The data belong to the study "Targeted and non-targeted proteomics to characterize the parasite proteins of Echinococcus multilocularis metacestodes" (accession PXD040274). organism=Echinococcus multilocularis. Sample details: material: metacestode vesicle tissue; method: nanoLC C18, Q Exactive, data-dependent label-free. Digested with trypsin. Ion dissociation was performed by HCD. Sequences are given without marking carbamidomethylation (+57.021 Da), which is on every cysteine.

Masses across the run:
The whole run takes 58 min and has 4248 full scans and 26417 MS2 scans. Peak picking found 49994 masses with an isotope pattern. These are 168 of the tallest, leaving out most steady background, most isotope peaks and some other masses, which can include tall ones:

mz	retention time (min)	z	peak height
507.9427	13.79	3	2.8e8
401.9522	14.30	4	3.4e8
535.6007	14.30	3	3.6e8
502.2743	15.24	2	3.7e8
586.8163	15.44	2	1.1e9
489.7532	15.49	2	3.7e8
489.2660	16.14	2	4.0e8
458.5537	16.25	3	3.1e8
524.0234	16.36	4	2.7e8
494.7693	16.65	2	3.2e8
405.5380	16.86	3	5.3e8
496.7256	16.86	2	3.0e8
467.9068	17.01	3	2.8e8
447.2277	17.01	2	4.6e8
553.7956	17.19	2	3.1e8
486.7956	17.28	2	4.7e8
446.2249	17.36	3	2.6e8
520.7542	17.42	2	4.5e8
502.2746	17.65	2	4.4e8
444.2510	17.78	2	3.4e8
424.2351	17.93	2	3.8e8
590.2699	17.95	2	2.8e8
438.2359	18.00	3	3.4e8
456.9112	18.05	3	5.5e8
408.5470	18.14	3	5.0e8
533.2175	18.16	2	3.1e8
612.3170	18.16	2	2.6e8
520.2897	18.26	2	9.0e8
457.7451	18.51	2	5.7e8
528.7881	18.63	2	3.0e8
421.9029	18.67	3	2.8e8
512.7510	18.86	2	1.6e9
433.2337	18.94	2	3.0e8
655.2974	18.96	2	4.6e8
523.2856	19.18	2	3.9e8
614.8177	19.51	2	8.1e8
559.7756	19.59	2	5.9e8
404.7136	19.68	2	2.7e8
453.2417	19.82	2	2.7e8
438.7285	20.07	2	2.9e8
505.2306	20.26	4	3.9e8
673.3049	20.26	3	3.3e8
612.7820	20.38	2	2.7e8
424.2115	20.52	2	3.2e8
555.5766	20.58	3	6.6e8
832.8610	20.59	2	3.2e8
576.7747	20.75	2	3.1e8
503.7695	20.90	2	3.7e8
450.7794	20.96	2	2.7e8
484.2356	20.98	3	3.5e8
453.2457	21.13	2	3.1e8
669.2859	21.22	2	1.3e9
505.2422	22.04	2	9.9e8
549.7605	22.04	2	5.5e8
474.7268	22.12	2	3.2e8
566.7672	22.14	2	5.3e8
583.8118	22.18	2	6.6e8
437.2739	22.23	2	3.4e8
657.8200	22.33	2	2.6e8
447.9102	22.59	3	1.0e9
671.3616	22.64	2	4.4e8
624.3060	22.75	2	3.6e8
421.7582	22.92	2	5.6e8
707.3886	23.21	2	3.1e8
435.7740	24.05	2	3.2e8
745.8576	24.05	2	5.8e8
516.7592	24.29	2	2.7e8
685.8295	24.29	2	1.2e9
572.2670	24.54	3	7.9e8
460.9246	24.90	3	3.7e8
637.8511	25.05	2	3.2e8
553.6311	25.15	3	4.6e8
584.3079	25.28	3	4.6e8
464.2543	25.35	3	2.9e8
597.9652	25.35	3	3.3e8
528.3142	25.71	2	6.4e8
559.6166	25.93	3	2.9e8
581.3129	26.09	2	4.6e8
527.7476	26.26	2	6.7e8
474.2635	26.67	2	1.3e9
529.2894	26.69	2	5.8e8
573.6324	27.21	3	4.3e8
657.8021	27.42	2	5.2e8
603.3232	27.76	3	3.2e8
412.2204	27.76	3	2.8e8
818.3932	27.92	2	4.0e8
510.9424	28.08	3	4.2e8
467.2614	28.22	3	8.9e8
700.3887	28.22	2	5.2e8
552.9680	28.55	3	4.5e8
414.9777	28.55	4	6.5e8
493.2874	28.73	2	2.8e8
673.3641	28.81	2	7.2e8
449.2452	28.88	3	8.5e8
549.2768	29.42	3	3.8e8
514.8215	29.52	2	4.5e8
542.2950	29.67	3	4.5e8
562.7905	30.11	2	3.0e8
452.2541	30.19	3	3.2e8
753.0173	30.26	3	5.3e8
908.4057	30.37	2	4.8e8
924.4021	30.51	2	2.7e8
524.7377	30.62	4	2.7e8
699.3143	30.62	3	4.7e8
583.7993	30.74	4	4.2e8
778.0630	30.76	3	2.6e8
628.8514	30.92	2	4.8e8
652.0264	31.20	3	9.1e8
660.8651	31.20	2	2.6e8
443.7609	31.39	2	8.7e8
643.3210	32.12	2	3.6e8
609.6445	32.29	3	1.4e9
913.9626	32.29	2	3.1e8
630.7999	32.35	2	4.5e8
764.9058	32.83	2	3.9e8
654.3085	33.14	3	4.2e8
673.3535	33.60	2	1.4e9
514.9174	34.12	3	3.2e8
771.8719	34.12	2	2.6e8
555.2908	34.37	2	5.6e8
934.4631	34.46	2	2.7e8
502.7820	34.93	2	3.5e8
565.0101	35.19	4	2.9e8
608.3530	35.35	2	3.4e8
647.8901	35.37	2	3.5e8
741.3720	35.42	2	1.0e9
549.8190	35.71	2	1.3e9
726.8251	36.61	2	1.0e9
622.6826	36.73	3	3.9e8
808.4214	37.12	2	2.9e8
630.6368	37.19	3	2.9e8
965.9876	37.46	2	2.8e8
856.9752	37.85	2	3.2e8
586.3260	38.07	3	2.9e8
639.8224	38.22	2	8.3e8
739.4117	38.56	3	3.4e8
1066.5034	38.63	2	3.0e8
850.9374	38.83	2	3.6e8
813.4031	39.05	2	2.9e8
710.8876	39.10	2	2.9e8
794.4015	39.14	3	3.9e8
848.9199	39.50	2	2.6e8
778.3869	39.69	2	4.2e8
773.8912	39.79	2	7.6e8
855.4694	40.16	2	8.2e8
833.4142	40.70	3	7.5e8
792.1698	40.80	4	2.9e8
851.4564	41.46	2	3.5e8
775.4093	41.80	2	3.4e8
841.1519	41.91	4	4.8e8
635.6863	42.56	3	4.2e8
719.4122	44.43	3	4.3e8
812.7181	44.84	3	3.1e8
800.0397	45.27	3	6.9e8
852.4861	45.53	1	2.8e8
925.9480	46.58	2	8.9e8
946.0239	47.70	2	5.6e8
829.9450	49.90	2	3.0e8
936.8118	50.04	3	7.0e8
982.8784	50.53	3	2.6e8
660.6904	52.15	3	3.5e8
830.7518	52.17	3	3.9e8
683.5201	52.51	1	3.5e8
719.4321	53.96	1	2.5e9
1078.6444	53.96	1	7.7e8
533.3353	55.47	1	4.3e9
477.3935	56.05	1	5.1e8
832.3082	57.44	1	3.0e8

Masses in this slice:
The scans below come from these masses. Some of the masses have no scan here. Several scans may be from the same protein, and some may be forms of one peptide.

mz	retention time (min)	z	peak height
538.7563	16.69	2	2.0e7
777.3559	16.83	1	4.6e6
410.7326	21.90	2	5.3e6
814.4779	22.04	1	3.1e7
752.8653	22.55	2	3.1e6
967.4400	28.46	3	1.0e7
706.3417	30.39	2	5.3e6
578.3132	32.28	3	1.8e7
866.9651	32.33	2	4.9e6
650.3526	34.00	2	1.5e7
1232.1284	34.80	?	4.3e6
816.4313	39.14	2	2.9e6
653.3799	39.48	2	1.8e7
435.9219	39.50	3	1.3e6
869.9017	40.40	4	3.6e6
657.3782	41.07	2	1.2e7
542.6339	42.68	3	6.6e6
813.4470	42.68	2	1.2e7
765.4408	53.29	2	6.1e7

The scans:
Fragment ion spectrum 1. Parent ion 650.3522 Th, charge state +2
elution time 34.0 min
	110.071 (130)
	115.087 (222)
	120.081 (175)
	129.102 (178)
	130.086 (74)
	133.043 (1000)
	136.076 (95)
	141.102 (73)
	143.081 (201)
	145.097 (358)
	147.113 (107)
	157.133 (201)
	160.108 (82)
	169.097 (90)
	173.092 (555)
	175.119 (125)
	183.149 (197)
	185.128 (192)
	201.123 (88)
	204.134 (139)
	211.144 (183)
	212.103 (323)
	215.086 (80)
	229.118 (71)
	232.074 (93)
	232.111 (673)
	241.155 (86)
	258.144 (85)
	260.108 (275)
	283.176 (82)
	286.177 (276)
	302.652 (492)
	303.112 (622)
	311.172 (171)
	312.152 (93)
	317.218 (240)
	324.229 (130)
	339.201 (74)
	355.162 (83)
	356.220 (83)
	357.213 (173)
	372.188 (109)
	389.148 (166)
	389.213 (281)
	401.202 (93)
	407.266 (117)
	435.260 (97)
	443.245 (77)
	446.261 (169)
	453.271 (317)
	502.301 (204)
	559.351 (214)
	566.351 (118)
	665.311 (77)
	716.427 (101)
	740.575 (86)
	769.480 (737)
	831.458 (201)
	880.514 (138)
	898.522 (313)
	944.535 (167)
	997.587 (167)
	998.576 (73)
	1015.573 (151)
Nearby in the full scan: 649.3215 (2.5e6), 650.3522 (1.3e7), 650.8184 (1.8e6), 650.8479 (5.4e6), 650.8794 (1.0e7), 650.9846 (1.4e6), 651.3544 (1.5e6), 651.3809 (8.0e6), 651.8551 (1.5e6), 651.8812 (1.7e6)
Leading candidate: AACVEPILELGK
P(correct): 0.99
Other possibilities: none
Protein: Serine:threonine protein phosphatase 2A 65 kDa (EmuJ_001104400, A0A068YJ33)
Fragment annotation:
	110.071 (130) "none"
	115.087 (222) "a2"
	120.081 (175) "none"
	129.102 (178) "y1-H2O"
	130.086 (74) "y1-NH3"
	133.043 (1000) "imm. C(cam)"
	136.076 (95) "none"
	141.102 (73) "none"
	143.081 (201) "b2"
	145.097 (358) "none"
	147.113 (107) "y1"
	157.133 (201) "none"
	160.108 (82) "none"
	169.097 (90) "none"
	173.092 (555) "none"
	175.119 (125) "none"
	183.149 (197) "none"
	185.128 (192) "none"
	201.123 (88) "none"
	204.134 (139) "y2"
	211.144 (183) "none"
	212.103 (323) "none"
	215.086 (80) "none"
	229.118 (71) "none"
	232.074 (93) "none"
	232.111 (673) "none"
	241.155 (86) "none"
	258.144 (85) "none"
	260.108 (275) "none"
	283.176 (82) "none"
	286.177 (276) "none"
	302.652 (492) "none"
	303.112 (622) "b3"
	311.172 (171) "none"
	312.152 (93) "none"
	317.218 (240) "y3"
	324.229 (130) "internal-PIL"
	339.201 (74) "none"
	355.162 (83) "none"
	356.220 (83) "internal-ILE"
	357.213 (173) "none"
	372.188 (109) "none"
	389.148 (166) "internal-CVE"
	389.213 (281) "none"
	401.202 (93) "none"
	407.266 (117) "none"
	435.260 (97) "none"
	443.245 (77) "none"
	446.261 (169) "y4"
	453.271 (317) "internal-EPIL"
	502.301 (204) "none"
	559.351 (214) "none"
	566.351 (118) "internal-PILEL"
	665.311 (77) "none"
	716.427 (101) "none"
	740.575 (86) "none"
	769.480 (737) "y7"
	831.458 (201) "none"
	880.514 (138) "y8-H2O"
	898.522 (313) "y8"
	944.535 (167) "none"
	997.587 (167) "y9"
	998.576 (73) "none"
	1015.573 (151) "none"
Likely co-fragmented peptide: TAIAIDTIINQK (2+), giving b2 173.092, b3 286.177, b4 357.213, y3 389.213, y4 502.301, y6 716.427, y7 831.458, y8 944.535, y9 1015.573

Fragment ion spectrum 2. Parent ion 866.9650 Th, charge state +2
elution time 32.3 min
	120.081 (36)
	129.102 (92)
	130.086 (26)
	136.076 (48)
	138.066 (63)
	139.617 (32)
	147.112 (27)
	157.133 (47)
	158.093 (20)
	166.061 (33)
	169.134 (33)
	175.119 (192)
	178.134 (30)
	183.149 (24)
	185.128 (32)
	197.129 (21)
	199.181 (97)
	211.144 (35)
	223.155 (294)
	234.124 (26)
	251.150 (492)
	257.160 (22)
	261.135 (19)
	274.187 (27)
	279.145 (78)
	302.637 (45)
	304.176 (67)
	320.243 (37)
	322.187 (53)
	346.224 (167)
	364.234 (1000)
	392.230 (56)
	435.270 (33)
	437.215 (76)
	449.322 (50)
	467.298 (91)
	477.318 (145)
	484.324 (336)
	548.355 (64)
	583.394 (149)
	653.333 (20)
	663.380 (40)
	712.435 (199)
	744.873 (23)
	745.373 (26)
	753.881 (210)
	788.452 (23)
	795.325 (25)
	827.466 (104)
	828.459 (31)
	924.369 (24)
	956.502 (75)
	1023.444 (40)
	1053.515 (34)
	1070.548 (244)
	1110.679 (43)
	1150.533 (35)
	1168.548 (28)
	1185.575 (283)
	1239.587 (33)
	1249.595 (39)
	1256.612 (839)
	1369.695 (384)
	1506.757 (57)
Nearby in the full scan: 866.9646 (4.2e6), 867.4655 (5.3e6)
Leading candidate: LIHLADNEDEVPLVR
P(correct): 0.99
Other possibilities: none
Protein: Serine:threonine protein phosphatase 2A 65 kDa (EmuJ_001104400, A0A068YJ33)
Fragment annotation:
	120.081 (36) "none"
	129.102 (92) "none"
	130.086 (26) "none"
	136.076 (48) "none"
	138.066 (63) "none"
	139.617 (32) "none"
	147.112 (27) "none"
	157.133 (47) "internal-LA-CO"
	158.093 (20) "y1-NH3"
	166.061 (33) "none"
	169.134 (33) "internal-VP-CO"
	175.119 (192) "y1"
	178.134 (30) "none"
	183.149 (24) "internal-PL-CO"
	185.128 (32) "internal-LA"
	197.129 (21) "internal-VP"
	199.181 (97) "a2"
	211.144 (35) "internal-PL"
	223.155 (294) "internal-IH-CO"
	234.124 (26) "none"
	251.150 (492) "internal-IH"
	257.160 (22) "y2-NH3"
	261.135 (19) "none"
	274.187 (27) "y2"
	279.145 (78) "none"
	302.637 (45) "none"
	304.176 (67) "none"
	320.243 (37) "none"
	322.187 (53) "internal-HLA"
	346.224 (167) "b3-H2O"
	364.234 (1000) "b3"
	392.230 (56) "none"
	435.270 (33) "internal-IHLA"
	437.215 (76) "internal-HLAD"
	449.322 (50) "a4"
	467.298 (91) "y4-NH3"
	477.318 (145) "b4"
	484.324 (336) "y4"
	548.355 (64) "b5"
	583.394 (149) "y5"
	653.333 (20) "none"
	663.380 (40) "b6"
	712.435 (199) "y6"
	744.873 (23) "y13-H2O(2+)"
	745.373 (26) "y13-NH3(2+)"
	753.881 (210) "y13(2+)"
	788.452 (23) "none"
	795.325 (25) "none"
	827.466 (104) "y7"
	828.459 (31) "none"
	924.369 (24) "none"
	956.502 (75) "y8"
	1023.444 (40) "none"
	1053.515 (34) "y9-NH3"
	1070.548 (244) "y9"
	1110.679 (43) "none"
	1150.533 (35) "b10"
	1168.548 (28) "y10-NH3"
	1185.575 (283) "y10"
	1239.587 (33) "y11-NH3"
	1249.595 (39) "b11"
	1256.612 (839) "y11"
	1369.695 (384) "y12"
	1506.757 (57) "y13"

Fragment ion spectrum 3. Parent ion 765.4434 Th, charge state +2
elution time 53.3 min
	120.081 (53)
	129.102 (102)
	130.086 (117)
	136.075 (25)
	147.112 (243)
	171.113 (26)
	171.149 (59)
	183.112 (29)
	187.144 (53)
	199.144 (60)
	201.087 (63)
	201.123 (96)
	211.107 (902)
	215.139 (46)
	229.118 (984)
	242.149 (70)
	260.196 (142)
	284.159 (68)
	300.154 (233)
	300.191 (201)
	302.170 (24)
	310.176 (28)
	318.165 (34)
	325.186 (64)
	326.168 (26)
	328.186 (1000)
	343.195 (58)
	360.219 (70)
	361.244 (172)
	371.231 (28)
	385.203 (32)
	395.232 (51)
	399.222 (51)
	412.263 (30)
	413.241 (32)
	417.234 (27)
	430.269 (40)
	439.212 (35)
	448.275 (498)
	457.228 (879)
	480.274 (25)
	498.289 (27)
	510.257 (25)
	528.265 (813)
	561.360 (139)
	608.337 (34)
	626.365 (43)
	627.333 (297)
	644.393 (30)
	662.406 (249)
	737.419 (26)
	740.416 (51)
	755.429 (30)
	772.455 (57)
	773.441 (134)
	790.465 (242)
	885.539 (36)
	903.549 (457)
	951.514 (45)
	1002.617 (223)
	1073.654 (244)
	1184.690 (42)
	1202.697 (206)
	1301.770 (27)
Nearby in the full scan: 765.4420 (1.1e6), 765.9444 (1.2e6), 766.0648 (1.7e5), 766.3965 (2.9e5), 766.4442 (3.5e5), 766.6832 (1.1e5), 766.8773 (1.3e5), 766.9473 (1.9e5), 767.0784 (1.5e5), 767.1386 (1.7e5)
Leading candidate: (ac)-SVVEAVLQTLSTLK
P(correct): 0.99
Other possibilities: none
Protein: Serine:threonine protein phosphatase 2A 65 kDa (EmuJ_001104400, A0A068YJ33)
Fragment annotation:
	120.081 (53) "none"
	129.102 (102) "y1-H2O"
	130.086 (117) "y1-NH3"
	136.075 (25) "none"
	147.112 (243) "y1"
	171.113 (26) "internal-AV"
	171.149 (59) "internal-VV-CO"
	183.112 (29) "none"
	187.144 (53) "internal-TL-CO"
	199.144 (60) "internal-VV"
	201.087 (63) "internal-EA"
	201.123 (96) "a2"
	211.107 (902) "b2-H2O"
	215.139 (46) "internal-TL"
	229.118 (984) "b2"
	242.149 (70) "internal-LQ"
	260.196 (142) "y2"
	284.159 (68) "internal-TLS-H2O"
	300.154 (233) "internal-VEA"
	300.191 (201) "a3"
	302.170 (24) "internal-TLS"
	310.176 (28) "b3-H2O"
	318.165 (34) "none"
	325.186 (64) "internal-LQT-H2O"
	326.168 (26) "none"
	328.186 (1000) "b3"
	343.195 (58) "internal-LQT"
	360.219 (70) "none"
	361.244 (172) "y3"
	371.231 (28) "none"
	385.203 (32) "none"
	395.232 (51) "none"
	399.222 (51) "internal-VVEA"
	412.263 (30) "none"
	413.241 (32) "internal-EAVL"
	417.234 (27) "none"
	430.269 (40) "y4-H2O"
	439.212 (35) "none"
	448.275 (498) "y4"
	457.228 (879) "b4"
	480.274 (25) "none"
	498.289 (27) "none"
	510.257 (25) "b5-H2O"
	528.265 (813) "b5"
	561.360 (139) "y5"
	608.337 (34) "none"
	626.365 (43) "none"
	627.333 (297) "b6"
	644.393 (30) "y6-H2O"
	662.406 (249) "y6"
	737.419 (26) "none"
	740.416 (51) "b7"
	755.429 (30) "none"
	772.455 (57) "y7-H2O"
	773.441 (134) "y7-NH3"
	790.465 (242) "y7"
	885.539 (36) "y8-H2O"
	903.549 (457) "y8"
	951.514 (45) "b9-H2O"
	1002.617 (223) "y9"
	1073.654 (244) "y10"
	1184.690 (42) "y11-H2O"
	1202.697 (206) "y11"
	1301.770 (27) "y12"

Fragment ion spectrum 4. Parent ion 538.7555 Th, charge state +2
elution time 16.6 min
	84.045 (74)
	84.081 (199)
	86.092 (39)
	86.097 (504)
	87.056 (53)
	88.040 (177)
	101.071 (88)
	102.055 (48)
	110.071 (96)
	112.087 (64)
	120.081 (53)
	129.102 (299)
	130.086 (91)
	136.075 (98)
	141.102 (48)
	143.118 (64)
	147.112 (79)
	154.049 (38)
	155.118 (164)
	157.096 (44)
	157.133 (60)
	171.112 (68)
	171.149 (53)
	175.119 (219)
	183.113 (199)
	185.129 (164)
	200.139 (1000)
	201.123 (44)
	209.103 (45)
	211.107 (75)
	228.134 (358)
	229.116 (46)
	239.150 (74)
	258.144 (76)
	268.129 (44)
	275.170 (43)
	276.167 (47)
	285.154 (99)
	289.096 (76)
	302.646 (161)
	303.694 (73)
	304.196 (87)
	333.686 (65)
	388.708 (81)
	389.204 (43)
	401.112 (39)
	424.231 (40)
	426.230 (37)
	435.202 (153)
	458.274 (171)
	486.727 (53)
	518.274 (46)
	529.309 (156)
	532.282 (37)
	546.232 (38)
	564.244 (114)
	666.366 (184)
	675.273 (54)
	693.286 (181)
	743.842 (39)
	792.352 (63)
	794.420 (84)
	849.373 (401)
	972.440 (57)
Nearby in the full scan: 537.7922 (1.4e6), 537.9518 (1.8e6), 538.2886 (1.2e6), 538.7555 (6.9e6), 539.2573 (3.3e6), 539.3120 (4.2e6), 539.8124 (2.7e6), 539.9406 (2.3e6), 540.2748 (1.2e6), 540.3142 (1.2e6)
Leading candidate: NLGVEECQK
P(correct): 0.99
Other possibilities: none
Protein: Serine:threonine protein phosphatase 2A 65 kDa (EmuJ_001104400, A0A068YJ33)
Fragment annotation:
	84.045 (74) "imm. E-H2O"
	84.081 (199) "imm. K-NH3"
	86.092 (39) "none"
	86.097 (504) "imm. L/I"
	87.056 (53) "a1"
	88.040 (177) "none"
	101.071 (88) "imm. Q"
	102.055 (48) "imm. E"
	110.071 (96) "none"
	112.087 (64) "none"
	120.081 (53) "none"
	129.102 (299) "y1-H2O"
	130.086 (91) "y1-NH3"
	136.075 (98) "none"
	141.102 (48) "none"
	143.118 (64) "internal-LG-CO"
	147.112 (79) "y1"
	154.049 (38) "none"
	155.118 (164) "none"
	157.096 (44) "internal-GV"
	157.133 (60) "none"
	171.112 (68) "internal-LG"
	171.149 (53) "none"
	175.119 (219) "none"
	183.113 (199) "none"
	185.129 (164) "none"
	200.139 (1000) "a2"
	201.123 (44) "internal-VE-CO"
	209.103 (45) "none"
	211.107 (75) "b2-NH3"
	228.134 (358) "b2"
	229.116 (46) "internal-VE"
	239.150 (74) "none"
	258.144 (76) "y2-NH3"
	268.129 (44) "b3-NH3"
	275.170 (43) "y2"
	276.167 (47) "none"
	285.154 (99) "b3"
	289.096 (76) "internal-CQ"
	302.646 (161) "none"
	303.694 (73) "none"
	304.196 (87) "none"
	333.686 (65) "none"
	388.708 (81) "none"
	389.204 (43) "none"
	401.112 (39) "none"
	424.231 (40) "none"
	426.230 (37) "none"
	435.202 (153) "y3"
	458.274 (171) "none"
	486.727 (53) "none"
	518.274 (46) "none"
	529.309 (156) "none"
	532.282 (37) "none"
	546.232 (38) "y4-H2O"
	564.244 (114) "y4"
	666.366 (184) "none"
	675.273 (54) "y5-H2O"
	693.286 (181) "y5"
	743.842 (39) "none"
	792.352 (63) "y6"
	794.420 (84) "none"
	849.373 (401) "y7"
	972.440 (57) "none"
Likely co-fragmented peptide: LAVQHAPVSR (2+), giving y1 175.119, b2 185.129, y4 458.274, y5 529.309, y6 666.366, y7 794.420

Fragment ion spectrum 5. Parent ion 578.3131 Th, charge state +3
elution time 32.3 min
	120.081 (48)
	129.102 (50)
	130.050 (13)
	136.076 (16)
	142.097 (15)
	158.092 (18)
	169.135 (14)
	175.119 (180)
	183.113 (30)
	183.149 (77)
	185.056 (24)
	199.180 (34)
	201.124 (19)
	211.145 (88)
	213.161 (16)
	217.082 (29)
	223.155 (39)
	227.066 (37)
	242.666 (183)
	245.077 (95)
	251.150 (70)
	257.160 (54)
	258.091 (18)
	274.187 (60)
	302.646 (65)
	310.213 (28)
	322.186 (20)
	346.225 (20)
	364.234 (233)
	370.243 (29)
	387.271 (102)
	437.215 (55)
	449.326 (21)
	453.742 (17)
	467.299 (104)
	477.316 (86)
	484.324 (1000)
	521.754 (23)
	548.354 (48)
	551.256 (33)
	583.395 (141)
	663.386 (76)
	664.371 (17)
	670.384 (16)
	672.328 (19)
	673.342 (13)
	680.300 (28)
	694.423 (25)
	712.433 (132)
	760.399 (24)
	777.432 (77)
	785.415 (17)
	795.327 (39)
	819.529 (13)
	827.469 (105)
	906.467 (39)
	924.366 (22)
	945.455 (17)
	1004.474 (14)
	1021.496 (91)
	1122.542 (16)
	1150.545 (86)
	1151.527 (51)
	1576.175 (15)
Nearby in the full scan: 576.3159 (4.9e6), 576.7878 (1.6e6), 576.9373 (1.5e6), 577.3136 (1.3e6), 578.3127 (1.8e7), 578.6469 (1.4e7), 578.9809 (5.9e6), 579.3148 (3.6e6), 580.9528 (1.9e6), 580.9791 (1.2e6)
The same neutral mass as scan 2, in a different charge state and at about the same time. Shared peaks include that scan's b6, b10, y1, y2, y4, y5, y6 and y7.
Leading candidate: LIHLADNEDEVPLVR
P(correct): 0.99
Other possibilities: none
Protein: Serine:threonine protein phosphatase 2A 65 kDa (EmuJ_001104400, A0A068YJ33)
Fragment annotation:
	120.081 (48) "none"
	129.102 (50) "none"
	130.050 (13) "none"
	136.076 (16) "none"
	142.097 (15) "none"
	158.092 (18) "y1-NH3"
	169.135 (14) "none"
	175.119 (180) "y1"
	183.113 (30) "none"
	183.149 (77) "internal-PL-CO"
	185.056 (24) "none"
	199.180 (34) "a2"
	201.124 (19) "none"
	211.145 (88) "internal-PL"
	213.161 (16) "internal-LV"
	217.082 (29) "internal-ED-CO"
	223.155 (39) "internal-IH-CO"
	227.066 (37) "internal-ED-H2O"
	242.666 (183) "y4(2+)"
	245.077 (95) "internal-ED"
	251.150 (70) "internal-IH"
	257.160 (54) "y2-NH3"
	258.091 (18) "none"
	274.187 (60) "y2"
	302.646 (65) "none"
	310.213 (28) "internal-VPL"
	322.186 (20) "internal-HLA"
	346.225 (20) "b3-H2O"
	364.234 (233) "b3"
	370.243 (29) "y3-NH3"
	387.271 (102) "y3"
	437.215 (55) "internal-HLAD"
	449.326 (21) "a4"
	453.742 (17) "b8(2+)"
	467.299 (104) "y4-NH3"
	477.316 (86) "b4"
	484.324 (1000) "y4"
	521.754 (23) "none"
	548.354 (48) "b5"
	551.256 (33) "none"
	583.395 (141) "y5"
	663.386 (76) "b6"
	664.371 (17) "none"
	670.384 (16) "none"
	672.328 (19) "none"
	673.342 (13) "none"
	680.300 (28) "none"
	694.423 (25) "y6-H2O"
	712.433 (132) "y6"
	760.399 (24) "b7-NH3"
	777.432 (77) "b7"
	785.415 (17) "none"
	795.327 (39) "none"
	819.529 (13) "none"
	827.469 (105) "y7"
	906.467 (39) "b8"
	924.366 (22) "none"
	945.455 (17) "none"
	1004.474 (14) "b9-NH3"
	1021.496 (91) "b9"
	1122.542 (16) "a10"
	1150.545 (86) "b10"
	1151.527 (51) "none"
	1576.175 (15) "none"

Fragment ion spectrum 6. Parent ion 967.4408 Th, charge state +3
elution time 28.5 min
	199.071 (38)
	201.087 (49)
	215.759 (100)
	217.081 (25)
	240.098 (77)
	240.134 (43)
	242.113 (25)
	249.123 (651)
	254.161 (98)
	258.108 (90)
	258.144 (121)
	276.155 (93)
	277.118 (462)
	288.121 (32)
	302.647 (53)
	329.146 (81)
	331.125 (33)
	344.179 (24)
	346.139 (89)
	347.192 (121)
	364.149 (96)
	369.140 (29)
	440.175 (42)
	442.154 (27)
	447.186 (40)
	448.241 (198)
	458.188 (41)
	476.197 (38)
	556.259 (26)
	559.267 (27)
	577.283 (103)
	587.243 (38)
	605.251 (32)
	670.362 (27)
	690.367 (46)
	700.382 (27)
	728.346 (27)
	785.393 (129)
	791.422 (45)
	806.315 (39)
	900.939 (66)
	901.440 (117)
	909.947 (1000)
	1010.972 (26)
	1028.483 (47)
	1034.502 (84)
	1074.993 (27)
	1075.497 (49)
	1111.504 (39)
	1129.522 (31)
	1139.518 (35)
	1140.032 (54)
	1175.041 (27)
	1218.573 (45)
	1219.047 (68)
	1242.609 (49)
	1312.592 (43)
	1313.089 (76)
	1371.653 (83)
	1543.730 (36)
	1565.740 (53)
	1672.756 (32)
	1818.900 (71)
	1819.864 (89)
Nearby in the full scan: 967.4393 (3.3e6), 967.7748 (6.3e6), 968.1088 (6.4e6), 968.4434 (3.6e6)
Leading candidate: FESTSAEQSDPRPTAFDNETLETAEK
P(correct): 0.99
Other possibilities: none
Protein: Serine:threonine protein phosphatase 2A 65 kDa (EmuJ_001104400, A0A068YJ33)
Fragment annotation:
	199.071 (38) "internal-ES-H2O"
	201.087 (49) "internal-AE"
	215.759 (100) "none"
	217.081 (25) "internal-ES"
	240.098 (77) "internal-EQ-H2O"
	240.134 (43) "none"
	242.113 (25) "none"
	249.123 (651) "a2"
	254.161 (98) "internal-PR"
	258.108 (90) "internal-EQ"
	258.144 (121) "y2-H2O"
	276.155 (93) "y2"
	277.118 (462) "b2"
	288.121 (32) "internal-SAE"
	302.647 (53) "none"
	329.146 (81) "internal-AEQ"
	331.125 (33) "internal-QSD"
	344.179 (24) "internal-ETL"
	346.139 (89) "b3-H2O"
	347.192 (121) "y3"
	364.149 (96) "b3"
	369.140 (29) "none"
	440.175 (42) "none"
	442.154 (27) "none"
	447.186 (40) "b4-H2O"
	448.241 (198) "y4"
	458.188 (41) "none"
	476.197 (38) "none"
	556.259 (26) "none"
	559.267 (27) "y5-H2O"
	577.283 (103) "y5"
	587.243 (38) "none"
	605.251 (32) "b6-H2O"
	670.362 (27) "none"
	690.367 (46) "y6"
	700.382 (27) "none"
	728.346 (27) "none"
	785.393 (129) "none"
	791.422 (45) "y7"
	806.315 (39) "none"
	900.939 (66) "y16-H2O(2+)"
	901.440 (117) "y16-NH3(2+)"
	909.947 (1000) "y16(2+)"
	1010.972 (26) "y18(2+)"
	1028.483 (47) "none"
	1034.502 (84) "y9"
	1074.993 (27) "y19(2+)"
	1075.497 (49) "y19(2+)+i"
	1111.504 (39) "none"
	1129.522 (31) "none"
	1139.518 (35) "y20(2+)"
	1140.032 (54) "none"
	1175.041 (27) "y21(2+)"
	1218.573 (45) "y22(2+)"
	1219.047 (68) "none"
	1242.609 (49) "none"
	1312.592 (43) "y24(2+)"
	1313.089 (76) "b24(2+)"
	1371.653 (83) "none"
	1543.730 (36) "none"
	1565.740 (53) "y14"
	1672.756 (32) "none"
	1818.900 (71) "y16"
	1819.864 (89) "none"

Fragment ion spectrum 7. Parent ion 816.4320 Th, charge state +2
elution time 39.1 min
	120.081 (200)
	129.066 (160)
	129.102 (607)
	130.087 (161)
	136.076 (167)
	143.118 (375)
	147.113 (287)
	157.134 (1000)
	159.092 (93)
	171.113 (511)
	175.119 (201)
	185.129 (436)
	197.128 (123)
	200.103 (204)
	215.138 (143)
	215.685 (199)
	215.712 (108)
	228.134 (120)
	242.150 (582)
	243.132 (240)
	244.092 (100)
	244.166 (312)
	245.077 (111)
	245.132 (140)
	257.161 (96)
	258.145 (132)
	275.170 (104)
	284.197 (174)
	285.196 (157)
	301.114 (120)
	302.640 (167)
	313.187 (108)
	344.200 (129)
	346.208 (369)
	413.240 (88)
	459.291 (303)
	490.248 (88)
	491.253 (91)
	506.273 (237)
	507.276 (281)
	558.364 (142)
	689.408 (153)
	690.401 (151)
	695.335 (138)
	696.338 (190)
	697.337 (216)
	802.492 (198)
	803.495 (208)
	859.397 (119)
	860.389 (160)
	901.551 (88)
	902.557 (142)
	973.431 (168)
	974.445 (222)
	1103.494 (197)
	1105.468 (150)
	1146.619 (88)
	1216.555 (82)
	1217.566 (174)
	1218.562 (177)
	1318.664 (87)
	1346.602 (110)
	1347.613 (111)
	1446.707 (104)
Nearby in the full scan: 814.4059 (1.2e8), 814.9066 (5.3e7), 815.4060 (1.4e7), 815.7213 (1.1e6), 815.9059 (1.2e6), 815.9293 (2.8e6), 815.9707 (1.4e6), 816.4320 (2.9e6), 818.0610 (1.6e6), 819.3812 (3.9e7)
Leading candidate: AIGAGDDEVLMVIAQK via the M+2 peak
P(correct): 0.99
Other possibilities: none
Protein: Serine:threonine protein phosphatase 2A 65 kDa (EmuJ_001104400, A0A068YJ33)
Fragment annotation:
	120.081 (200) "none"
	129.066 (160) "none"
	129.102 (607) "y1-H2O"
	130.087 (161) "y1-NH3"
	136.076 (167) "none"
	143.118 (375) "none"
	147.113 (287) "y1"
	157.134 (1000) "a2"
	159.092 (93) "none"
	171.113 (511) "none"
	175.119 (201) "none"
	185.129 (436) "b2"
	197.128 (123) "none"
	200.103 (204) "none"
	215.138 (143) "none"
	215.685 (199) "none"
	215.712 (108) "none"
	228.134 (120) "none"
	242.150 (582) "b3"
	243.132 (240) "none"
	244.092 (100) "internal-AGD"
	244.166 (312) "none"
	245.077 (111) "none"
	245.132 (140) "none"
	257.161 (96) "y2-H2O"
	258.145 (132) "y2-NH3"
	275.170 (104) "y2"
	284.197 (174) "internal-VIA"
	285.196 (157) "none"
	301.114 (120) "internal-GAGD"
	302.640 (167) "none"
	313.187 (108) "b4"
	344.200 (129) "internal-VLM"
	346.208 (369) "y3"
	413.240 (88) "none"
	459.291 (303) "y4"
	490.248 (88) "none"
	491.253 (91) "none"
	506.273 (237) "none"
	507.276 (281) "none"
	558.364 (142) "y5"
	689.408 (153) "y6"
	690.401 (151) "none"
	695.335 (138) "none"
	696.338 (190) "none"
	697.337 (216) "none"
	802.492 (198) "y7"
	803.495 (208) "y7+i"
	859.397 (119) "none"
	860.389 (160) "none"
	901.551 (88) "y8"
	902.557 (142) "y8+i"
	973.431 (168) "none"
	974.445 (222) "none"
	1103.494 (197) "none"
	1105.468 (150) "none"
	1146.619 (88) "none"
	1216.555 (82) "none"
	1217.566 (174) "none"
	1218.562 (177) "none"
	1318.664 (87) "none"
	1346.602 (110) "none"
	1347.613 (111) "none"
	1446.707 (104) "none"

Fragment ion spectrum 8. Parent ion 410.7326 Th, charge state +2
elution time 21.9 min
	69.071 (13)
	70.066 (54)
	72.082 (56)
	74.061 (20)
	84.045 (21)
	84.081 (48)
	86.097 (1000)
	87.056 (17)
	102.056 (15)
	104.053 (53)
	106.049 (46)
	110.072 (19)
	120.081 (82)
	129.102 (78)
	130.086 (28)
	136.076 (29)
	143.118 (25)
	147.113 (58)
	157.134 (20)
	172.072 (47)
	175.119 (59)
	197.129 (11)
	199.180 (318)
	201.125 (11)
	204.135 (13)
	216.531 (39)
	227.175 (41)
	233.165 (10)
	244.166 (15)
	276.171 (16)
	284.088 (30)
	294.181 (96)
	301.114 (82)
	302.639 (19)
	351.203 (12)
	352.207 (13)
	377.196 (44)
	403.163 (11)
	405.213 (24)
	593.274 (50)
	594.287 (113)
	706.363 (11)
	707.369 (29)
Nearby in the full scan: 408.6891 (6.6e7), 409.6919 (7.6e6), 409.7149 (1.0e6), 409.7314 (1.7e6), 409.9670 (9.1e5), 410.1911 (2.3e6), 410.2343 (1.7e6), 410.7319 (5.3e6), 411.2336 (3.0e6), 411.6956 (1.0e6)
Leading candidate: LIGNEFK
P(correct): 0.98
Other possibilities: none
Protein: Serine:threonine protein phosphatase 2A 65 kDa (EmuJ_001104400, A0A068YJ33)
Fragment annotation:
	69.071 (13) "none"
	70.066 (54) "none"
	72.082 (56) "none"
	74.061 (20) "none"
	84.045 (21) "imm. E-H2O"
	84.081 (48) "imm. K-NH3"
	86.097 (1000) "imm. L/I"
	87.056 (17) "imm. N"
	102.056 (15) "imm. E"
	104.053 (53) "none"
	106.049 (46) "none"
	110.072 (19) "none"
	120.081 (82) "imm. F"
	129.102 (78) "y1-H2O"
	130.086 (28) "y1-NH3"
	136.076 (29) "none"
	143.118 (25) "none"
	147.113 (58) "y1"
	157.134 (20) "none"
	172.072 (47) "internal-GN"
	175.119 (59) "none"
	197.129 (11) "none"
	199.180 (318) "a2"
	201.125 (11) "none"
	204.135 (13) "none"
	216.531 (39) "none"
	227.175 (41) "b2"
	233.165 (10) "none"
	244.166 (15) "none"
	276.171 (16) "y2-H2O"
	284.088 (30) "none"
	294.181 (96) "y2"
	301.114 (82) "internal-GNE"
	302.639 (19) "none"
	351.203 (12) "none"
	352.207 (13) "none"
	377.196 (44) "none"
	403.163 (11) "none"
	405.213 (24) "y3-H2O"
	593.274 (50) "none"
	594.287 (113) "y5"
	706.363 (11) "none"
	707.369 (29) "y6"

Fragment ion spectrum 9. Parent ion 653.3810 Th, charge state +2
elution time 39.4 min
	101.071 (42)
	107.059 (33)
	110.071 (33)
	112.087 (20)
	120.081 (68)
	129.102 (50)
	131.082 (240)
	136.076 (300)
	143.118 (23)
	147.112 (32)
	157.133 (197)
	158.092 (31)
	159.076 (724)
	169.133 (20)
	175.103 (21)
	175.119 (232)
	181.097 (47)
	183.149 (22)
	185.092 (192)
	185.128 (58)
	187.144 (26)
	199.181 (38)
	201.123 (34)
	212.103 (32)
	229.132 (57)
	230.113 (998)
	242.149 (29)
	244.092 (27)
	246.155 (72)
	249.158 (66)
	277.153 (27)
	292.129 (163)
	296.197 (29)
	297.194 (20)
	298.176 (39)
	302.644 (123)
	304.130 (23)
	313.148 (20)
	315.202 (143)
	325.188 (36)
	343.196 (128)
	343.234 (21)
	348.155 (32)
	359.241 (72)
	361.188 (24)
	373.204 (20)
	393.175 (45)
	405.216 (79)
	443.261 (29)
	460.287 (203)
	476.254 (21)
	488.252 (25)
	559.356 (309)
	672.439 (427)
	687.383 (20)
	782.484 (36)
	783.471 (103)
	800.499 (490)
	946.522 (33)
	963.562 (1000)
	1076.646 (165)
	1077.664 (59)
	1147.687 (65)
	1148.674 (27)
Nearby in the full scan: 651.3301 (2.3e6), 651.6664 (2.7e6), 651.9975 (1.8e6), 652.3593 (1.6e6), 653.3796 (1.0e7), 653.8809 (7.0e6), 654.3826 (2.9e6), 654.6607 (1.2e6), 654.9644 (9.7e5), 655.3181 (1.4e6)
Leading candidate: SAAIYQLVTLAR
P(correct): 0.99
Other possibilities: none
Protein: Serine:threonine protein phosphatase 2A 65 kDa (EmuJ_001104400, A0A068YJ33)
Fragment annotation:
	101.071 (42) "imm. Q"
	107.059 (33) "none"
	110.071 (33) "none"
	112.087 (20) "imm. R-NH3"
	120.081 (68) "none"
	129.102 (50) "none"
	131.082 (240) "a2"
	136.076 (300) "imm. Y"
	143.118 (23) "none"
	147.112 (32) "none"
	157.133 (197) "internal-AI-CO"
	158.092 (31) "y1-NH3"
	159.076 (724) "b2"
	169.133 (20) "none"
	175.103 (21) "none"
	175.119 (232) "y1"
	181.097 (47) "none"
	183.149 (22) "none"
	185.092 (192) "none"
	185.128 (58) "internal-AI"
	187.144 (26) "none"
	199.181 (38) "none"
	201.123 (34) "internal-VT"
	212.103 (32) "b3-H2O"
	229.132 (57) "y2-NH3"
	230.113 (998) "b3"
	242.149 (29) "internal-QL"
	244.092 (27) "none"
	246.155 (72) "y2"
	249.158 (66) "internal-IY-CO"
	277.153 (27) "internal-IY"
	292.129 (163) "internal-YQ"
	296.197 (29) "none"
	297.194 (20) "none"
	298.176 (39) "none"
	302.644 (123) "none"
	304.130 (23) "none"
	313.148 (20) "none"
	315.202 (143) "a4"
	325.188 (36) "b4-H2O"
	343.196 (128) "b4"
	343.234 (21) "none"
	348.155 (32) "none"
	359.241 (72) "y3"
	361.188 (24) "none"
	373.204 (20) "none"
	393.175 (45) "none"
	405.216 (79) "internal-IYQ"
	443.261 (29) "y4-NH3"
	460.287 (203) "y4"
	476.254 (21) "internal-AIYQ"
	488.252 (25) "b5-H2O"
	559.356 (309) "y5"
	672.439 (427) "y6"
	687.383 (20) "none"
	782.484 (36) "y7-H2O"
	783.471 (103) "y7-NH3"
	800.499 (490) "y7"
	946.522 (33) "none"
	963.562 (1000) "y8"
	1076.646 (165) "y9"
	1077.664 (59) "none"
	1147.687 (65) "y10"
	1148.674 (27) "none"

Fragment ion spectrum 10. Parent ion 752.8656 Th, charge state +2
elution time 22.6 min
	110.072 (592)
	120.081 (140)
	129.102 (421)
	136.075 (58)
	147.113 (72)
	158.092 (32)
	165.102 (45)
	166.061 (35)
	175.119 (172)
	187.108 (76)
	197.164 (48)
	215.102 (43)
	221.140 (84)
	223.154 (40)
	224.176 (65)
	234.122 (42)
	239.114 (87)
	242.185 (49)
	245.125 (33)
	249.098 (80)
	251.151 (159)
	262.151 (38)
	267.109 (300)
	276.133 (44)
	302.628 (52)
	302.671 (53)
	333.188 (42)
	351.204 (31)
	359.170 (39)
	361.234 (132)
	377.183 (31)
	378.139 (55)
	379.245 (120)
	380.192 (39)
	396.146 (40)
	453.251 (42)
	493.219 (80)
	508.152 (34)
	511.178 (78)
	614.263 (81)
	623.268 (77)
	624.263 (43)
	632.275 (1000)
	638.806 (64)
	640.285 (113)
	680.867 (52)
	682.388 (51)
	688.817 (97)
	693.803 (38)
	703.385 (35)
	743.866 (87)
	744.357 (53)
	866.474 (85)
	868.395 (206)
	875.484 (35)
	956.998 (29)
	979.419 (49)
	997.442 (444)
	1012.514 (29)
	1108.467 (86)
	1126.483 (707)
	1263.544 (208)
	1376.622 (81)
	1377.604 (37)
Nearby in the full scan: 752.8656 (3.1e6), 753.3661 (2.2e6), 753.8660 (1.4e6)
Leading candidate: KLHEEDLFCASR
P(correct): 0.99
Other possibilities: none
Protein: Serine:threonine protein phosphatase 2A 65 kDa (EmuJ_001104400, A0A068YJ33)
Fragment annotation:
	110.072 (592) "imm. H"
	120.081 (140) "imm. F"
	129.102 (421) "none"
	136.075 (58) "none"
	147.113 (72) "none"
	158.092 (32) "y1-NH3"
	165.102 (45) "none"
	166.061 (35) "none"
	175.119 (172) "y1"
	187.108 (76) "none"
	197.164 (48) "none"
	215.102 (43) "none"
	221.140 (84) "none"
	223.154 (40) "internal-LH-CO"
	224.176 (65) "b2-H2O"
	234.122 (42) "none"
	239.114 (87) "internal-HE-CO"
	242.185 (49) "b2"
	245.125 (33) "y2-NH3"
	249.098 (80) "internal-HE-H2O"
	251.151 (159) "internal-LH"
	262.151 (38) "y2"
	267.109 (300) "internal-HE"
	276.133 (44) "none"
	302.628 (52) "none"
	302.671 (53) "none"
	333.188 (42) "y3"
	351.204 (31) "none"
	359.170 (39) "none"
	361.234 (132) "b3-H2O"
	377.183 (31) "none"
	378.139 (55) "none"
	379.245 (120) "b3"
	380.192 (39) "internal-LHE"
	396.146 (40) "none"
	453.251 (42) "none"
	493.219 (80) "y4"
	508.152 (34) "none"
	511.178 (78) "internal-HEED"
	614.263 (81) "none"
	623.268 (77) "none"
	624.263 (43) "none"
	632.275 (1000) "y10(2+)"
	638.806 (64) "none"
	640.285 (113) "y5"
	680.867 (52) "none"
	682.388 (51) "none"
	688.817 (97) "y11(2+)"
	693.803 (38) "none"
	703.385 (35) "none"
	743.866 (87) "prec-H2O(2+)"
	744.357 (53) "prec-NH3(2+)"
	866.474 (85) "none"
	868.395 (206) "y7"
	875.484 (35) "none"
	956.998 (29) "none"
	979.419 (49) "none"
	997.442 (444) "y8"
	1012.514 (29) "b8"
	1108.467 (86) "y9-H2O"
	1126.483 (707) "y9"
	1263.544 (208) "y10"
	1376.622 (81) "y11"
	1377.604 (37) "none"

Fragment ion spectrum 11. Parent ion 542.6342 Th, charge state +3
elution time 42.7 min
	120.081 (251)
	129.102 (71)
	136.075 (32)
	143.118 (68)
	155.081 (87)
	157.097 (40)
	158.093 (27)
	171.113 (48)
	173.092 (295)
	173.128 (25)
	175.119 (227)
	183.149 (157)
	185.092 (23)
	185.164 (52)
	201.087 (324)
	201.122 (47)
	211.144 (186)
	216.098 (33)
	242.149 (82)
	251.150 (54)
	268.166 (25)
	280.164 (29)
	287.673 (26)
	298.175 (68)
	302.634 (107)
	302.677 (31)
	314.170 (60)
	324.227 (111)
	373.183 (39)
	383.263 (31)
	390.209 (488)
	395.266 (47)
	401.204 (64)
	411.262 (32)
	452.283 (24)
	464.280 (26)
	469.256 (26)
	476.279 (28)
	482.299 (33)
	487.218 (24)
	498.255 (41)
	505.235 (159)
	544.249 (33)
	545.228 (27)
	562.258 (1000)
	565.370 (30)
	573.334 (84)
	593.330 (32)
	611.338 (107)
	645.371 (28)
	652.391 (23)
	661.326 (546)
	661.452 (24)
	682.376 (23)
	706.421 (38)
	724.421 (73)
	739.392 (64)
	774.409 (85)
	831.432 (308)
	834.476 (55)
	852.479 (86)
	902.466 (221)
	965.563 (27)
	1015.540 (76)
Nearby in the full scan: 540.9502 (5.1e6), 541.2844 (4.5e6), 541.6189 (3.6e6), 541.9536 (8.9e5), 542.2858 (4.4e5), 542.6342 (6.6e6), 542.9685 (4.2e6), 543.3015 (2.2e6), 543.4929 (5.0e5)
Leading candidate: AELSPLLAGLVGDSQR
P(correct): 0.99
Other possibilities: none
Protein: Serine:threonine protein phosphatase 2A 65 kDa (EmuJ_001104400, A0A068YJ33)
Fragment annotation:
	120.081 (251) "none"
	129.102 (71) "internal-VG-CO"
	136.075 (32) "none"
	143.118 (68) "internal-GL-CO"
	155.081 (87) "none"
	157.097 (40) "internal-VG"
	158.093 (27) "y1-NH3"
	171.113 (48) "internal-GL"
	173.092 (295) "a2"
	173.128 (25) "internal-LS-CO"
	175.119 (227) "y1"
	183.149 (157) "internal-PL-CO"
	185.092 (23) "internal-SP"
	185.164 (52) "none"
	201.087 (324) "b2"
	201.122 (47) "internal-LS"
	211.144 (186) "internal-PL"
	216.098 (33) "internal-SQ"
	242.149 (82) "internal-LAG"
	251.150 (54) "none"
	268.166 (25) "none"
	280.164 (29) "internal-LSP-H2O"
	287.673 (26) "none"
	298.175 (68) "internal-LSP"
	302.634 (107) "none"
	302.677 (31) "none"
	314.170 (60) "b3"
	324.227 (111) "internal-PLL"
	373.183 (39) "y3-NH3"
	383.263 (31) "none"
	390.209 (488) "y3"
	395.266 (47) "internal-PLLA"
	401.204 (64) "b4"
	411.262 (32) "internal-LSPL"
	452.283 (24) "internal-PLLAG"
	464.280 (26) "none"
	469.256 (26) "none"
	476.279 (28) "none"
	482.299 (33) "none"
	487.218 (24) "none"
	498.255 (41) "b5"
	505.235 (159) "y4"
	544.249 (33) "y5-H2O"
	545.228 (27) "y5-NH3"
	562.258 (1000) "y5"
	565.370 (30) "internal-PLLAGL"
	573.334 (84) "none"
	593.330 (32) "b6-H2O"
	611.338 (107) "b6"
	645.371 (28) "none"
	652.391 (23) "none"
	661.326 (546) "y6"
	661.452 (24) "none"
	682.376 (23) "none"
	706.421 (38) "none"
	724.421 (73) "b7"
	739.392 (64) "none"
	774.409 (85) "y7"
	831.432 (308) "y8"
	834.476 (55) "b9-H2O"
	852.479 (86) "b9"
	902.466 (221) "y9"
	965.563 (27) "b10"
	1015.540 (76) "none"

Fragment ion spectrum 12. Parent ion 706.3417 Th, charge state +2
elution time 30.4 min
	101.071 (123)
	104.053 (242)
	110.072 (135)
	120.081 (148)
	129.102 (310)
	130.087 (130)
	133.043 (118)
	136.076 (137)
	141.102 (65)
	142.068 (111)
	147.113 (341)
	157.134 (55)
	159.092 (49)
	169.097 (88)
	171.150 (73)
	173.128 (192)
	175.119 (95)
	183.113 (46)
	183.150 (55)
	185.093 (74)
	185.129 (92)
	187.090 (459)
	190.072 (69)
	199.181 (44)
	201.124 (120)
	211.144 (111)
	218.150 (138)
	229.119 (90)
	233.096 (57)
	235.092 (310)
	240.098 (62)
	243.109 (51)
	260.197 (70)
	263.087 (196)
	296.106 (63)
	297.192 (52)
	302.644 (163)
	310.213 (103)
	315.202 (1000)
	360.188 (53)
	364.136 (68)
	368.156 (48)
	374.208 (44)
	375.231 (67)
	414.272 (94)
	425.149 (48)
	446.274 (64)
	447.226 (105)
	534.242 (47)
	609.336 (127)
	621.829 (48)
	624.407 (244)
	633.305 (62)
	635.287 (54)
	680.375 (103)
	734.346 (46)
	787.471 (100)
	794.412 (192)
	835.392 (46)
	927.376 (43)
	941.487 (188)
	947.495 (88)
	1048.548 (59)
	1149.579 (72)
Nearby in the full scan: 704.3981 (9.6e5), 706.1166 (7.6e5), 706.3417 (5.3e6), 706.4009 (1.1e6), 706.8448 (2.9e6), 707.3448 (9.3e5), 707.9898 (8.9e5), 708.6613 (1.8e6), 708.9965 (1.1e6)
Leading candidate: MMTTCYPLVPAK
P(correct): 0.99
Other possibilities: none
Protein: Serine:threonine protein phosphatase 2A 65 kDa (EmuJ_001104400, A0A068YJ33)
Fragment annotation:
	101.071 (123) "none"
	104.053 (242) "imm. M"
	110.072 (135) "none"
	120.081 (148) "none"
	129.102 (310) "y1-H2O"
	130.087 (130) "y1-NH3"
	133.043 (118) "imm. C(cam)"
	136.076 (137) "imm. Y"
	141.102 (65) "internal-PA-CO"
	142.068 (111) "none"
	147.113 (341) "y1"
	157.134 (55) "none"
	159.092 (49) "none"
	169.097 (88) "internal-PA"
	171.150 (73) "none"
	173.128 (192) "none"
	175.119 (95) "none"
	183.113 (46) "none"
	183.150 (55) "internal-PL-CO"
	185.093 (74) "none"
	185.129 (92) "none"
	187.090 (459) "none"
	190.072 (69) "none"
	199.181 (44) "none"
	201.124 (120) "y2-NH3"
	211.144 (111) "internal-PL"
	218.150 (138) "y2"
	229.119 (90) "none"
	233.096 (57) "internal-MT"
	235.092 (310) "a2"
	240.098 (62) "none"
	243.109 (51) "none"
	260.197 (70) "none"
	263.087 (196) "b2"
	296.106 (63) "none"
	297.192 (52) "y3-H2O"
	302.644 (163) "none"
	310.213 (103) "internal-PLV"
	315.202 (1000) "y3"
	360.188 (53) "none"
	364.136 (68) "b3"
	368.156 (48) "none"
	374.208 (44) "internal-YPL"
	375.231 (67) "none"
	414.272 (94) "y4"
	425.149 (48) "internal-TCY"
	446.274 (64) "none"
	447.226 (105) "none"
	534.242 (47) "none"
	609.336 (127) "none"
	621.829 (48) "none"
	624.407 (244) "y6"
	633.305 (62) "none"
	635.287 (54) "none"
	680.375 (103) "none"
	734.346 (46) "none"
	787.471 (100) "y7"
	794.412 (192) "none"
	835.392 (46) "none"
	927.376 (43) "none"
	941.487 (188) "none"
	947.495 (88) "y8"
	1048.548 (59) "y9"
	1149.579 (72) "none"
Likely co-fragmented peptide: LDNQFNAYASIR (2+), giving y1 175.119, b2 229.119, y4 446.274, y5 609.336, y6 680.375, y7 794.412, y8 941.487

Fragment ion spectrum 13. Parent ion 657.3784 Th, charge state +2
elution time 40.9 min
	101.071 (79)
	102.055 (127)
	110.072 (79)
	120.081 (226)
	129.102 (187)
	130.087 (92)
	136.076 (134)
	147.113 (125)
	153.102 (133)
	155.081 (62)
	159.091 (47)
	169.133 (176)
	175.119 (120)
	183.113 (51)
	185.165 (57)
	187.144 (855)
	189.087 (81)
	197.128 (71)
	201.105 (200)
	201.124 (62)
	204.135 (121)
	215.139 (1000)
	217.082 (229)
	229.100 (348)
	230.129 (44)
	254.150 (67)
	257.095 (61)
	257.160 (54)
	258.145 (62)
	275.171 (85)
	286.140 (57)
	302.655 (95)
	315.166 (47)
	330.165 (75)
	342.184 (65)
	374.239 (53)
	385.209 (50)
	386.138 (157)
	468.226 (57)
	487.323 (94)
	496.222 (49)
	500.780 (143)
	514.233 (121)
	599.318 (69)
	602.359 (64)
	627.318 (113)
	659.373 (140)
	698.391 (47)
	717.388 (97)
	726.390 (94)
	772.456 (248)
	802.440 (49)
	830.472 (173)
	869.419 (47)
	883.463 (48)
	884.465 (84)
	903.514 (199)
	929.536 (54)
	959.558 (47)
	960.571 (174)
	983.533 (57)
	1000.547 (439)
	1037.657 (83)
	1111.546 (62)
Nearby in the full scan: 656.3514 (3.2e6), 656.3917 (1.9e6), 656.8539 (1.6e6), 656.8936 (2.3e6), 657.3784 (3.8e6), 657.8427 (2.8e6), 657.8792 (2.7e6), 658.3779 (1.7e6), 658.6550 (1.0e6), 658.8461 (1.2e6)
Leading candidate: TLVPMLGDLVQK
P(correct): 0.99
Other possibilities: none
Protein: Serine:threonine protein phosphatase 2A 65 kDa (EmuJ_001104400, A0A068YJ33)
Fragment annotation:
	101.071 (79) "imm. Q"
	102.055 (127) "none"
	110.072 (79) "none"
	120.081 (226) "none"
	129.102 (187) "y1-H2O"
	130.087 (92) "y1-NH3"
	136.076 (134) "none"
	147.113 (125) "y1"
	153.102 (133) "none"
	155.081 (62) "none"
	159.091 (47) "none"
	169.133 (176) "none"
	175.119 (120) "none"
	183.113 (51) "none"
	185.165 (57) "none"
	187.144 (855) "a2"
	189.087 (81) "none"
	197.128 (71) "b2-H2O"
	201.105 (200) "internal-PM-CO"
	201.124 (62) "none"
	204.135 (121) "none"
	215.139 (1000) "b2"
	217.082 (229) "none"
	229.100 (348) "internal-PM"
	230.129 (44) "none"
	254.150 (67) "none"
	257.095 (61) "none"
	257.160 (54) "y2-H2O"
	258.145 (62) "y2-NH3"
	275.171 (85) "y2"
	286.140 (57) "internal-LGD"
	302.655 (95) "none"
	315.166 (47) "none"
	330.165 (75) "none"
	342.184 (65) "internal-PML"
	374.239 (53) "y3"
	385.209 (50) "internal-GDLV"
	386.138 (157) "none"
	468.226 (57) "none"
	487.323 (94) "y4"
	496.222 (49) "none"
	500.780 (143) "y9(2+)"
	514.233 (121) "internal-PMLGD"
	599.318 (69) "none"
	602.359 (64) "none"
	627.318 (113) "internal-PMLGDL"
	659.373 (140) "y6"
	698.391 (47) "none"
	717.388 (97) "none"
	726.390 (94) "none"
	772.456 (248) "y7"
	802.440 (49) "none"
	830.472 (173) "none"
	869.419 (47) "none"
	883.463 (48) "none"
	884.465 (84) "none"
	903.514 (199) "none"
	929.536 (54) "none"
	959.558 (47) "none"
	960.571 (174) "none"
	983.533 (57) "y9-NH3"
	1000.547 (439) "y9"
	1037.657 (83) "none"
	1111.546 (62) "none"

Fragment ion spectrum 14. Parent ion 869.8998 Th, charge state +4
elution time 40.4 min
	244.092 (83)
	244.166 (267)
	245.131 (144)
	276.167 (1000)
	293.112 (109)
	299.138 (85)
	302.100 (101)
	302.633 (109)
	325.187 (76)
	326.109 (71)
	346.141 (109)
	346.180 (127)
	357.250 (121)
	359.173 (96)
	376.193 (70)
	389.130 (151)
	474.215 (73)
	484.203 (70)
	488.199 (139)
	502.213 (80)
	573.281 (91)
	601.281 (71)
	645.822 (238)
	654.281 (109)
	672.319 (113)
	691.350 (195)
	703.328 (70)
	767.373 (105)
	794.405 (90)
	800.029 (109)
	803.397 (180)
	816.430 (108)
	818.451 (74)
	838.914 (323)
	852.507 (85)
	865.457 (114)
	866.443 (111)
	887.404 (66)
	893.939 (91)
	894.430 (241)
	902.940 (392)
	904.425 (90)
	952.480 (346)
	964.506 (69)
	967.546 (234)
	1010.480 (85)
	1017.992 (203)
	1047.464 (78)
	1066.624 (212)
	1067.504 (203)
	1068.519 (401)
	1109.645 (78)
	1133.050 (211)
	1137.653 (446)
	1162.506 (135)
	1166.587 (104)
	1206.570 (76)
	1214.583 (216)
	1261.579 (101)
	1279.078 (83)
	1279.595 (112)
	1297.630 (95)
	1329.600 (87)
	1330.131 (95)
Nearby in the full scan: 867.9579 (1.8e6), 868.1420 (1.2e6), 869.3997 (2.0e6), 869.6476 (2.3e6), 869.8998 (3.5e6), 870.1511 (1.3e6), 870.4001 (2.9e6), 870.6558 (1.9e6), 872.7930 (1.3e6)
Leading candidate: MLNNNETTEYETMVQASLDKLNEDGSRDTR via the M+2 peak
P(correct): 0.85
Other possibilities: MLNN(deam)NETTEYETMVQASLDKLNEDGSRDTR via the M+1 peak - 0.05; MLNNN(deam)ETTEYETMVQASLDKLNEDGSRDTR via the M+1 peak - 0.05
The extra dalton could be deamidation or an isotope peak.
Protein: Serine:threonine protein phosphatase 2A 65 kDa (EmuJ_001104400, A0A068YJ33)
Fragment annotation for the first candidate:
	244.092 (83) "internal-NE"
	244.166 (267) "none"
	245.131 (144) "b2"
	276.167 (1000) "y2"
	293.112 (109) "internal-EY"
	299.138 (85) "none"
	302.100 (101) "internal-EDG"
	302.633 (109) "none"
	325.187 (76) "none"
	326.109 (71) "none"
	346.141 (109) "none"
	346.180 (127) "y6(2+)"
	357.250 (121) "none"
	359.173 (96) "b3"
	376.193 (70) "none"
	389.130 (151) "internal-EDGS"
	474.215 (73) "none"
	484.203 (70) "none"
	488.199 (139) "none"
	502.213 (80) "none"
	573.281 (91) "none"
	601.281 (71) "none"
	645.822 (238) "y11(2+)"
	654.281 (109) "none"
	672.319 (113) "none"
	691.350 (195) "y6"
	703.328 (70) "y12(2+)"
	767.373 (105) "none"
	794.405 (90) "y14-H2O(2+)"
	800.029 (109) "none"
	803.397 (180) "y14(2+)"
	816.430 (108) "none"
	818.451 (74) "none"
	838.914 (323) "y15(2+)"
	852.507 (85) "none"
	865.457 (114) "none"
	866.443 (111) "none"
	887.404 (66) "none"
	893.939 (91) "y16-H2O(2+)"
	894.430 (241) "y16-NH3(2+)"
	902.940 (392) "y16(2+)"
	904.425 (90) "none"
	952.480 (346) "y17(2+)"
	964.506 (69) "none"
	967.546 (234) "none"
	1010.480 (85) "none"
	1017.992 (203) "y18(2+)"
	1047.464 (78) "none"
	1066.624 (212) "none"
	1067.504 (203) "none"
	1068.519 (401) "y19(2+)"
	1109.645 (78) "none"
	1133.050 (211) "y20(2+)"
	1137.653 (446) "none"
	1162.506 (135) "none"
	1166.587 (104) "none"
	1206.570 (76) "none"
	1214.583 (216) "y21(2+)"
	1261.579 (101) "b22-H2O(2+)"
	1279.078 (83) "y22(2+)"
	1279.595 (112) "none"
	1297.630 (95) "none"
	1329.600 (87) "y23(2+)"
	1330.131 (95) "none"

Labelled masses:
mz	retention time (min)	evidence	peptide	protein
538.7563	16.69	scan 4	NLGVEECQK	Serine:threonine protein phosphatase 2A 65 kDa (A0A068YJ33)
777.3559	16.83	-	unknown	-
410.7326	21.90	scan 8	LIGNEFK	Serine:threonine protein phosphatase 2A 65 kDa (A0A068YJ33)
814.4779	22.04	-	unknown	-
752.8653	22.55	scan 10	KLHEEDLFCASR	Serine:threonine protein phosphatase 2A 65 kDa (A0A068YJ33)
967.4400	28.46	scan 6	FESTSAEQSDPRPTAFDNETLETAEK	Serine:threonine protein phosphatase 2A 65 kDa (A0A068YJ33)
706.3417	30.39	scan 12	MMTTCYPLVPAK	Serine:threonine protein phosphatase 2A 65 kDa (A0A068YJ33)
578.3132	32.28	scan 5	LIHLADNEDEVPLVR	Serine:threonine protein phosphatase 2A 65 kDa (A0A068YJ33)
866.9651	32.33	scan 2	LIHLADNEDEVPLVR	Serine:threonine protein phosphatase 2A 65 kDa (A0A068YJ33)
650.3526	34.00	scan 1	AACVEPILELGK	Serine:threonine protein phosphatase 2A 65 kDa (A0A068YJ33)
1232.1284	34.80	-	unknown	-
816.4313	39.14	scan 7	AIGAGDDEVLMVIAQK via the M+2 peak	Serine:threonine protein phosphatase 2A 65 kDa (A0A068YJ33)
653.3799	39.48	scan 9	SAAIYQLVTLAR	Serine:threonine protein phosphatase 2A 65 kDa (A0A068YJ33)
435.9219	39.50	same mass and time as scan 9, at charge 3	SAAIYQLVTLAR	Serine:threonine protein phosphatase 2A 65 kDa (A0A068YJ33)
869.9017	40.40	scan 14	MLNNNETTEYETMVQASLDKLNEDGSRDTR via the M+2 peak	Serine:threonine protein phosphatase 2A 65 kDa (A0A068YJ33)
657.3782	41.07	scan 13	TLVPMLGDLVQK	Serine:threonine protein phosphatase 2A 65 kDa (A0A068YJ33)
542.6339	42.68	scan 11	AELSPLLAGLVGDSQR	Serine:threonine protein phosphatase 2A 65 kDa (A0A068YJ33)
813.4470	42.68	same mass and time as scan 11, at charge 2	AELSPLLAGLVGDSQR	Serine:threonine protein phosphatase 2A 65 kDa (A0A068YJ33)
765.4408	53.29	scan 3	(ac)-SVVEAVLQTLSTLK	Serine:threonine protein phosphatase 2A 65 kDa (A0A068YJ33)

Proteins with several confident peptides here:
- Scans 1, 2, 3, 4, 5, 6, 7, 8, 9, 10, 11, 12, 13 and 14: 13 peptides of Serine:threonine protein phosphatase 2A 65 kDa (EmuJ_001104400, A0A068YJ33). These scans cover residues 2-41, 54-90, 154-165, 171-182, 191-240 and 244-285 of its 806 residues.